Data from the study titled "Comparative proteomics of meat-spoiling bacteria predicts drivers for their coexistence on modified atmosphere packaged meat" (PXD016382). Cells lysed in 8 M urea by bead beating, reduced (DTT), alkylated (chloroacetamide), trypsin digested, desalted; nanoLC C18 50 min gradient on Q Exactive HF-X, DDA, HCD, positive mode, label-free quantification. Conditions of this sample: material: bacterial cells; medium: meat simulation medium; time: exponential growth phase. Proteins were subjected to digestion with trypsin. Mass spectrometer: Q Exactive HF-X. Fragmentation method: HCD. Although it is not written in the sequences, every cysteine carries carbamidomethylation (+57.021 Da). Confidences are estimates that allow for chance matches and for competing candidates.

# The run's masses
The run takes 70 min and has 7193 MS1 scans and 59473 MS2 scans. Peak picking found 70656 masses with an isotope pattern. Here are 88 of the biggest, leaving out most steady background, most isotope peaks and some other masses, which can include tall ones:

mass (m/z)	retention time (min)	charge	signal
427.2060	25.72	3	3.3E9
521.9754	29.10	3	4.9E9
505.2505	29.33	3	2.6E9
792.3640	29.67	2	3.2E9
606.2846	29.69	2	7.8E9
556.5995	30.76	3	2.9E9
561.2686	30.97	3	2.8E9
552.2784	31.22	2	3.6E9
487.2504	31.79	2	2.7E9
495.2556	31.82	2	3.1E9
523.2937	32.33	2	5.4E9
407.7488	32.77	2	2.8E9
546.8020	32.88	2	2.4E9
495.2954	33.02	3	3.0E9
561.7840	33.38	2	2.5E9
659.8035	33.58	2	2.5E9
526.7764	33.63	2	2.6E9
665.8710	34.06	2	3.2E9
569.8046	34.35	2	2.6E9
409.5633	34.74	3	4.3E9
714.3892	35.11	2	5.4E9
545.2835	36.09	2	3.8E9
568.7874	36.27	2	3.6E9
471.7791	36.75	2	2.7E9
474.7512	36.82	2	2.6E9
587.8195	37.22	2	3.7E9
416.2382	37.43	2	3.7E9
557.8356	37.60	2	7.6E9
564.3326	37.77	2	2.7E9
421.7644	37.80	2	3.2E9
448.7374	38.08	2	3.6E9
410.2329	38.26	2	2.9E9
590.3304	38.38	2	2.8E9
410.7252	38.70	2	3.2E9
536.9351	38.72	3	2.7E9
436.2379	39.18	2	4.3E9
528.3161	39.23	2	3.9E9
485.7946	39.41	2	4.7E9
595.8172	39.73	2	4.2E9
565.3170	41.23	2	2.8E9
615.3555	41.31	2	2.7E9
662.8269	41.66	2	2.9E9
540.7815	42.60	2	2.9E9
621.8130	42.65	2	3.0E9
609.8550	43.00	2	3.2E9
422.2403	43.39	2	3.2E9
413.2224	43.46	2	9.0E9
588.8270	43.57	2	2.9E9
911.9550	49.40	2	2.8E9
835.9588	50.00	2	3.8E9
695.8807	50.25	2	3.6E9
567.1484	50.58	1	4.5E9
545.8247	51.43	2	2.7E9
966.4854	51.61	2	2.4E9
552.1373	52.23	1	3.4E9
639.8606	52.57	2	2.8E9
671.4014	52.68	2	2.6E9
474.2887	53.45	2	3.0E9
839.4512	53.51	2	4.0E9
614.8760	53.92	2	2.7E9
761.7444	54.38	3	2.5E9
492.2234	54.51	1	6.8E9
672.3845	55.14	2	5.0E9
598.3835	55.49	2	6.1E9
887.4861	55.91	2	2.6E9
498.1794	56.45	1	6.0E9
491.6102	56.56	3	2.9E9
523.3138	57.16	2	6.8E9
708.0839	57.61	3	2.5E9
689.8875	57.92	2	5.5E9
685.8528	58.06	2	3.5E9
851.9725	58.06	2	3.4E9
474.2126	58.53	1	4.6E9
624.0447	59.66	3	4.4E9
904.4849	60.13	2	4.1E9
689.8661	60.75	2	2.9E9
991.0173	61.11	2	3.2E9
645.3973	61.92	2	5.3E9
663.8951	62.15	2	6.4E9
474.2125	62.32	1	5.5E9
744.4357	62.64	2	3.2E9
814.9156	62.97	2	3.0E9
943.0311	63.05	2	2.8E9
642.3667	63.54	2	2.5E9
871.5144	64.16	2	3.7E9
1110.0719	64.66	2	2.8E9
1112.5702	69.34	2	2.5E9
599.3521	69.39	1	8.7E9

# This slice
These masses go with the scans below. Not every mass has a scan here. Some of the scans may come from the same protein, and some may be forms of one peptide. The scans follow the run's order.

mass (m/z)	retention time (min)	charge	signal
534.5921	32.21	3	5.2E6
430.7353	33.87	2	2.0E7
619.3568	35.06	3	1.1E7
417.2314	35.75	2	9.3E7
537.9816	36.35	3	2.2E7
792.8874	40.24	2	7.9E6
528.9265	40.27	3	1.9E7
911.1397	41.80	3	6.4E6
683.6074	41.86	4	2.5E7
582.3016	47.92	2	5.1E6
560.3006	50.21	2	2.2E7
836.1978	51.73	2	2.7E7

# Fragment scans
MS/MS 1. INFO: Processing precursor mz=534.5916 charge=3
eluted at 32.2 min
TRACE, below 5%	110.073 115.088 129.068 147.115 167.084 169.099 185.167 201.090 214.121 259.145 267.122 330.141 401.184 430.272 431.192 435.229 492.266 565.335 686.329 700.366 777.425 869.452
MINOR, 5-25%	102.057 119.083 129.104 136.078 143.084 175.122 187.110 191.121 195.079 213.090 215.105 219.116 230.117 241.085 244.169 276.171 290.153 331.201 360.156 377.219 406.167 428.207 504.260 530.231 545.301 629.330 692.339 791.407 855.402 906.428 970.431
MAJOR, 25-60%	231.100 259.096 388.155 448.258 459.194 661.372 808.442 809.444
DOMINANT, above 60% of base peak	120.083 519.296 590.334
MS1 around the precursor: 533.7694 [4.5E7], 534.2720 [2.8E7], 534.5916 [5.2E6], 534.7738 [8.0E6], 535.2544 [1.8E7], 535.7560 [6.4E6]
Peptide: TQEDAENLAHAM[Oxidation]VR as its M+1 isotope
Probability correct: 60%
Could also be: none
Interpreted peaks:
immonium E	102.06
immonium H	110.07
y1	175.12
b2-17	213.09
b2	230.12
y4	492.27
y5	629.33
y12(2+)	686.33
y6	700.37

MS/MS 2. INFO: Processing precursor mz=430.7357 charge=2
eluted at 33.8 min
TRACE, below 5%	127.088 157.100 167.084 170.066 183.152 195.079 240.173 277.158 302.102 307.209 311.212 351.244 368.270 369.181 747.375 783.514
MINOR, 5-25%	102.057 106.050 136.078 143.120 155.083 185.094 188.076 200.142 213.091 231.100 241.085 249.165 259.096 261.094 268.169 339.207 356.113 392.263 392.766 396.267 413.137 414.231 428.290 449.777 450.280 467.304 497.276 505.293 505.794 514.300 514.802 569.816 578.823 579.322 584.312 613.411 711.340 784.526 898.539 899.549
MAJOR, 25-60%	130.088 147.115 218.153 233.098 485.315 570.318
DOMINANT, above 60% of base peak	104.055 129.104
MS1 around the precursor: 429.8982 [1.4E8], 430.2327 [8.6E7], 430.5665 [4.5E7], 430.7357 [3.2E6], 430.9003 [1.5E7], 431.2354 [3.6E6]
Peptide: unknown

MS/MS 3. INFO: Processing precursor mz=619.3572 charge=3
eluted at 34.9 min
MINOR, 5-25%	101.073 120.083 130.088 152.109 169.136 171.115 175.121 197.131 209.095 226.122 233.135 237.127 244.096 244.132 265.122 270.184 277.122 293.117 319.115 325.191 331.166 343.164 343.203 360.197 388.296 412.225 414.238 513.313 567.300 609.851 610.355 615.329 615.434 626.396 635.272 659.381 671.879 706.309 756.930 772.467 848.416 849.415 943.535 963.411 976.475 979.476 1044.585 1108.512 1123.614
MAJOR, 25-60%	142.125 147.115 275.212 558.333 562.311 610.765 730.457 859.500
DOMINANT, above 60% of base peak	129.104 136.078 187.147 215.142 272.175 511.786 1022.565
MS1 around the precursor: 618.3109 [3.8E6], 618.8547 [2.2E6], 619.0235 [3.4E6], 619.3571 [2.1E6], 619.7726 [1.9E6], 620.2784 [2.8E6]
Peptide: DKVAVIGQTGNLTPADKK as its M+1 isotope
Probability correct: 99%
Could also be: none
Interpreted peaks:
immonium Q	101.07
y1-18	129.10
y1-17	130.09
y1	147.12
b2-18	226.12
b2	244.13
VAV internal	270.18
y2	275.21
b3-18	325.19
b3	343.20
PADK internal	412.23
b4	414.24
b5	513.31
y5	558.33
b6	626.40
y6	659.38
y13(2+)	671.88
y15(2+)	756.93
y7	772.47
y9	943.54
y10	1044.59

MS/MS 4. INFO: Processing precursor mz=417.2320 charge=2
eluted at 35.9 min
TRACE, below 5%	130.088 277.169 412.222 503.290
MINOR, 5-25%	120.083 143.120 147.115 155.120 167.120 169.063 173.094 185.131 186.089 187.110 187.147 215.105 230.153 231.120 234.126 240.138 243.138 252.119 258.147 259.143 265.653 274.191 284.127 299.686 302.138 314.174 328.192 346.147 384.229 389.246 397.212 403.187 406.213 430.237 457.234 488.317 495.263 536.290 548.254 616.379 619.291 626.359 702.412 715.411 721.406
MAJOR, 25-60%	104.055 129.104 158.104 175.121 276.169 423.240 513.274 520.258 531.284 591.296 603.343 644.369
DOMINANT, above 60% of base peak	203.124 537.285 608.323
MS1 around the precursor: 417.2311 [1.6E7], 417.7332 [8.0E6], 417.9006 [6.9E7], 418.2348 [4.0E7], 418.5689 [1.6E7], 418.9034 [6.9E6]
Peptide: MVDVIEK
Probability correct: 99%
Could also be: none
Interpreted peaks:
immonium M	104.06
y1-18	129.10
y1-17	130.09
y1	147.12
a2	203.12
b2	231.12
y2-18	258.15
VDV internal	314.17
DVI internal	328.19
b3	346.15
y3	389.25
DVIE internal	457.23
y4	488.32
y5	603.34
y6	702.41
Likely also present: KTAETLANFTR, 3+, precursor 417.90. Ions: y1 175.12, b2 230.15, y2 276.17, y3 423.24, b4 430.24, b5 531.28, y4 537.29, y5 608.32, b6 644.37, b7 715.41, y6 721.41

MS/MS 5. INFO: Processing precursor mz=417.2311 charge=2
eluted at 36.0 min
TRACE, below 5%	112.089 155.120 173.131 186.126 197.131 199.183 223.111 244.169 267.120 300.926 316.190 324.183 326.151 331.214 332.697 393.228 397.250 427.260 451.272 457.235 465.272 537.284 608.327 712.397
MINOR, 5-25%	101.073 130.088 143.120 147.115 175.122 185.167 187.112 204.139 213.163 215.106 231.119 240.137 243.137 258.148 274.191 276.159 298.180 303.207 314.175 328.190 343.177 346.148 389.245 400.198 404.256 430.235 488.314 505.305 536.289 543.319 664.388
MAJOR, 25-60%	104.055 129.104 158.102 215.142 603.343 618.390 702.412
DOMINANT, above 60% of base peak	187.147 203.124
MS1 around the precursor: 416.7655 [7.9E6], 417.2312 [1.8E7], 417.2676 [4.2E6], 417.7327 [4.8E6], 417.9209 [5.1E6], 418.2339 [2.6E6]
Same precursor as scan 4 and at about the same time. Recurring here: that scan's b2, b3, y1, y3, y4, y5 and y6.
Peptide: MVDVIEK
Probability correct: 99%
Could also be: none
Interpreted peaks:
immonium M	104.06
y1-18	129.10
y1-17	130.09
y1	147.12
a2	203.12
b2	231.12
y2-18	258.15
y2	276.16
VDV internal	314.18
DVI internal	328.19
b3	346.15
y3	389.25
VDVI internal	427.26
DVIE internal	457.24
y4	488.31
y5	603.34
y6	702.41
Likely also present: TLITTVGK, 2+, precursor 416.77. Ions: y2 204.14, b2 215.14, y3 303.21, y4 404.26, y5 505.31, y6 618.39

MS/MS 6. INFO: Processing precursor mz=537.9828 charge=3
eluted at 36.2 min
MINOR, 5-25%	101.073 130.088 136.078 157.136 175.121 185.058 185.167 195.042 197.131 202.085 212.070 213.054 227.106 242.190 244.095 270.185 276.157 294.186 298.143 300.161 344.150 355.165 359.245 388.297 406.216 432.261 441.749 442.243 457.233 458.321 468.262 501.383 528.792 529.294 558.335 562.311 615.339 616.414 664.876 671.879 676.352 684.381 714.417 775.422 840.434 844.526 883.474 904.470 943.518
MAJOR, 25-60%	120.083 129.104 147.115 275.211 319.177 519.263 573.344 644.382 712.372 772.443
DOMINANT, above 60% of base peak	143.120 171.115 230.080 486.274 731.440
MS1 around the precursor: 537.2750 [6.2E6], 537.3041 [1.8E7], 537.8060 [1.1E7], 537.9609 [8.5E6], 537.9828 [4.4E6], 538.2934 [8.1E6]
Peptide: VAVIGQTGNLTPADKK
Probability correct: 99%
Could also be: none
Interpreted peaks:
immonium Q	101.07
y1-18	129.10
y1-17	130.09
a2	143.12
y1	147.12
b2	171.12
a3	242.19
b3	270.19
y2	275.21
y5	558.34
y12(2+)	615.34
y13(2+)	671.88

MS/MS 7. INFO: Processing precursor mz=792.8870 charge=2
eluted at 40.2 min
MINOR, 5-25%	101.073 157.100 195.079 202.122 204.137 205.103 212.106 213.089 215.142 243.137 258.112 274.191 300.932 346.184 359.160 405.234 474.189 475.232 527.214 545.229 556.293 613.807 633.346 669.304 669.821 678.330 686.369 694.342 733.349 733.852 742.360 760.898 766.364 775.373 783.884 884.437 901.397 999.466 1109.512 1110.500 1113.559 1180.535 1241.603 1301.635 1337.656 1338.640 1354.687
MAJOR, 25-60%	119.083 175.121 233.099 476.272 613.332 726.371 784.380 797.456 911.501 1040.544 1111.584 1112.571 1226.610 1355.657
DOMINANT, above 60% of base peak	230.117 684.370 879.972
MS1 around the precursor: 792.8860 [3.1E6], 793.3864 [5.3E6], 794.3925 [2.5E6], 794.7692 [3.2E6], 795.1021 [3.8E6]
Peptide: TQEDAENLAHAMVR
Probability correct: 99%
Could also be: none
Interpreted peaks:
immonium Q	101.07
y1	175.12
a2	202.12
b2-18	212.11
b2-17	213.09
b2	230.12
QE internal	258.11
y2	274.19
b3	359.16
y3	405.23
b4	474.19
y4	476.27
b5-18	527.21
b5	545.23
y10(2+)	556.29
y5	613.33
y11(2+)	613.81
y12-17(2+)	669.82
y12(2+)	678.33
y6	684.37
y13-17(2+)	733.85
y13(2+)	742.36
precursor-18(2+)	783.88
precursor-17(2+)	784.38
y7	797.46
b8	901.40
y8	911.50
y9	1040.54
y10	1111.58
b11	1180.54
y11	1226.61
y12-18	1337.66
y12-17	1338.64
y12	1355.66

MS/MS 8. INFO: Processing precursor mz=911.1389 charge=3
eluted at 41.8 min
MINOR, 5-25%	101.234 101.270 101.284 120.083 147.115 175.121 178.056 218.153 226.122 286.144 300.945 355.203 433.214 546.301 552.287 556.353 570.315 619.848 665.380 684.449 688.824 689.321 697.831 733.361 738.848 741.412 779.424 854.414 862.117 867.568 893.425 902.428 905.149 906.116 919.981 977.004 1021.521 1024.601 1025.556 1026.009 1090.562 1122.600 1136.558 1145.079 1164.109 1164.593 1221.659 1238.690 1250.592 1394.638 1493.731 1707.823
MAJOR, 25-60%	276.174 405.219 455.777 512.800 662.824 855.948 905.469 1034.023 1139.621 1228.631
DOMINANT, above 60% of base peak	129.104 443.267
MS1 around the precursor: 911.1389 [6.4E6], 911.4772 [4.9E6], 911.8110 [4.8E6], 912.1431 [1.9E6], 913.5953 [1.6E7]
Peptide: FKEFLNNQGGDGSVVDNPEKLPQAK
Probability correct: 99%
Could also be: none
Interpreted peaks:
immonium F	120.08
y1-18	129.10
y1	147.12
y2	218.15
PQ internal	226.12
b2	276.17
PEK internal	355.20
b3	405.22
y4	443.27
y8(2+)	455.78
y9(2+)	512.80
b4	552.29
y5	556.35
y10(2+)	570.32
y11(2+)	619.85
b5	665.38
y6	684.45
b13-18(2+)	688.82
b13-17(2+)	689.32
b13(2+)	697.83
b14-17(2+)	738.85
y14(2+)	741.41
b6	779.42
b16(2+)	854.41
y17(2+)	855.95
y24(3+)	862.12
b17-18(2+)	902.43
precursor-17(3+)	905.47
y18(2+)	919.98
y19(2+)	977.00
b8	1021.52
y9	1024.60
y20(2+)	1034.02
y21(2+)	1090.56
y10-17	1122.60
b21-17(2+)	1136.56
y10	1139.62
b21(2+)	1145.08
y22(2+)	1164.11
y11-17	1221.66
y23(2+)	1228.63
y11	1238.69
b11	1250.59
b14	1493.73
b16	1707.82

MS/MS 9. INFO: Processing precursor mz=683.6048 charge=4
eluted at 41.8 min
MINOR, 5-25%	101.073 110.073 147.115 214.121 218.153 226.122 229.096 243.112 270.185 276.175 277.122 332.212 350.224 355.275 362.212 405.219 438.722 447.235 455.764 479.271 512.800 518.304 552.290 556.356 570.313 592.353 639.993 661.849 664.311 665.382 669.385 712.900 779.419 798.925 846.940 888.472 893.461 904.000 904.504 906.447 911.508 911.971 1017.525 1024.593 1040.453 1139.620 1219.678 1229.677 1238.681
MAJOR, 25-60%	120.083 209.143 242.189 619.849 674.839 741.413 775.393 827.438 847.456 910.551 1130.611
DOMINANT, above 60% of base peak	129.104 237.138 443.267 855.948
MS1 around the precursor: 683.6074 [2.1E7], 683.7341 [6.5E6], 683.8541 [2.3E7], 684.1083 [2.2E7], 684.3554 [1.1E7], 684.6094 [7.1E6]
Same neutral mass as scan 8, at another charge and at about the same time. Recurring here: scan 8's y9, y9(2+), y10, y10(2+), y11, y11(2+), y14(2+) and y17(2+).
Peptide: FKEFLNNQGGDGSVVDNPEKLPQAK
Probability correct: 99%
Could also be: none
Interpreted peaks:
immonium Q	101.07
immonium F	120.08
y1-18	129.10
y1	147.12
y2	218.15
PQ internal	226.12
NN internal	229.10
KL internal	242.19
NQ internal	243.11
b2	276.18
EF internal	277.12
b3	405.22
b7-17(2+)	438.72
y4	443.27
b7(2+)	447.24
y9(2+)	512.80
KEFL internal	518.30
b4	552.29
y5	556.36
y10(2+)	570.31
y11(2+)	619.85
y12(2+)	669.39
y13(2+)	712.90
y14(2+)	741.41
b6	779.42
y15(2+)	798.93
y16(2+)	827.44
y17-18(2+)	846.94
y17(2+)	855.95
b7	893.46
y8	910.55
y9	1024.59
y10	1139.62
y11	1238.68
Likely also present: HVIEIPLSDSEK, 2+, precursor 683.88. Ions: b2 237.14, b3 350.22, b4 479.27, b5 592.35, y7 775.39, y9 1017.53, y10 1130.61, y11 1229.68

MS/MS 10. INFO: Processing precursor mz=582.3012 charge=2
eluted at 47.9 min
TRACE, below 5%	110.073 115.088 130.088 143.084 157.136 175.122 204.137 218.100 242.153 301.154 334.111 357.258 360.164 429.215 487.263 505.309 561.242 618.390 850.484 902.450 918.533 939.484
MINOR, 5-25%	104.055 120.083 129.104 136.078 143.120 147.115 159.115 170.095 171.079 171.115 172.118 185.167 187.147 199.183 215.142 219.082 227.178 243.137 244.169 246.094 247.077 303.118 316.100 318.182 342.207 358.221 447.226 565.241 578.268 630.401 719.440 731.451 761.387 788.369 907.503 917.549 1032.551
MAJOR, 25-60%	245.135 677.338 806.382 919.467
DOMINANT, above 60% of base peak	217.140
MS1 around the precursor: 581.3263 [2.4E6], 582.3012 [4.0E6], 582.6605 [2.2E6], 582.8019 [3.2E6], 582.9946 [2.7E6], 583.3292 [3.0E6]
Peptide: MLIEVMENGK
Probability correct: 99%
Could also be: none
Interpreted peaks:
immonium M	104.06
y1-18	129.10
y1-17	130.09
y1	147.12
LI-28 internal	199.18
y2	204.14
IE-28 internal	215.14
a2	217.14
LI internal	227.18
IE internal	243.14
b2	245.14
y3-17	301.15
y3	318.18
IEV internal	342.21
b3	358.22
EVM internal	360.16
y4-18	429.22
y4	447.23
b4	487.26
y5-17	561.24
y5	578.27
y6	677.34
y7-18	788.37
y7	806.38
y8	919.47
y9	1032.55
Likely also present: AAIGMTLTGTVK, 2+, precursor 581.83. Ions: b2 143.08, y5 505.31, y6 618.39, y7 719.44, y8 850.48, y9 907.50

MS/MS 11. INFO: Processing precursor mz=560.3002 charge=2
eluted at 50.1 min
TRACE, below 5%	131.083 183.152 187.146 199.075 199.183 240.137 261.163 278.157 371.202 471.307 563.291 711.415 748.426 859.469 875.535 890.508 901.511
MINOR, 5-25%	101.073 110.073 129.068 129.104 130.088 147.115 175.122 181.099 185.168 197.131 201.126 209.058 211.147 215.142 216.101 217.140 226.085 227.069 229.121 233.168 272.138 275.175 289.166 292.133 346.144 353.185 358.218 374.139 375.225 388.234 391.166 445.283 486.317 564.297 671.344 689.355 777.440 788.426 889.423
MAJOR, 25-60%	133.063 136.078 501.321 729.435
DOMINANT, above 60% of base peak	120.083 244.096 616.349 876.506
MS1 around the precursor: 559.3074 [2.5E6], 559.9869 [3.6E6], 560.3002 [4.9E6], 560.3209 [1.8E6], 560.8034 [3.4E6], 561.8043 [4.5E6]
Peptide: DQFIDLVNR
Probability correct: 99%
Could also be: none
Interpreted peaks:
immonium Q	101.07
immonium F	120.08
y1	175.12
ID-28 internal	201.13
a2	216.10
b2-18	226.09
b2-17	227.07
ID internal	229.12
FI-28 internal	233.17
b2	244.10
FI internal	261.16
y2-17	272.14
y2	289.17
b3-17	374.14
y3	388.23
b3	391.17
y4	501.32
y5	616.35
y6	729.44
y7	876.51

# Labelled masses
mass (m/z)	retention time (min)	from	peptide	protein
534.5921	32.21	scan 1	TQEDAENLAHAM[Oxidation]VR as its M+1 isotope (uncertain)	deoA, if the peptide is right
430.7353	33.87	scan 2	unknown	-
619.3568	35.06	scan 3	DKVAVIGQTGNLTPADKK as its M+1 isotope	deoA
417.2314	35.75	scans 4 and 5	MVDVIEK	deoA
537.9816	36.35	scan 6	VAVIGQTGNLTPADKK	deoA
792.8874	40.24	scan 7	TQEDAENLAHAMVR	deoA
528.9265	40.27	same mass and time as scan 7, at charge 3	TQEDAENLAHAMVR	deoA
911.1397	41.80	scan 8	FKEFLNNQGGDGSVVDNPEKLPQAK	deoA
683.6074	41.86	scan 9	FKEFLNNQGGDGSVVDNPEKLPQAK	deoA
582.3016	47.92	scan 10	MLIEVMENGK	deoA
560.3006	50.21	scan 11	DQFIDLVNR	deoA
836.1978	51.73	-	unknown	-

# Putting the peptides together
- Scans 3, 4, 5, 6, 7, 8, 9, 10 and 11: 7 peptides of Pyrimidine-nucleoside phosphorylase (deoA, A0A2R8A4U9). These scans cover residues 3-9, 137-163, 210-223, 295-304 and 309-333 of its 433 residues. Scan 1 may belong here too.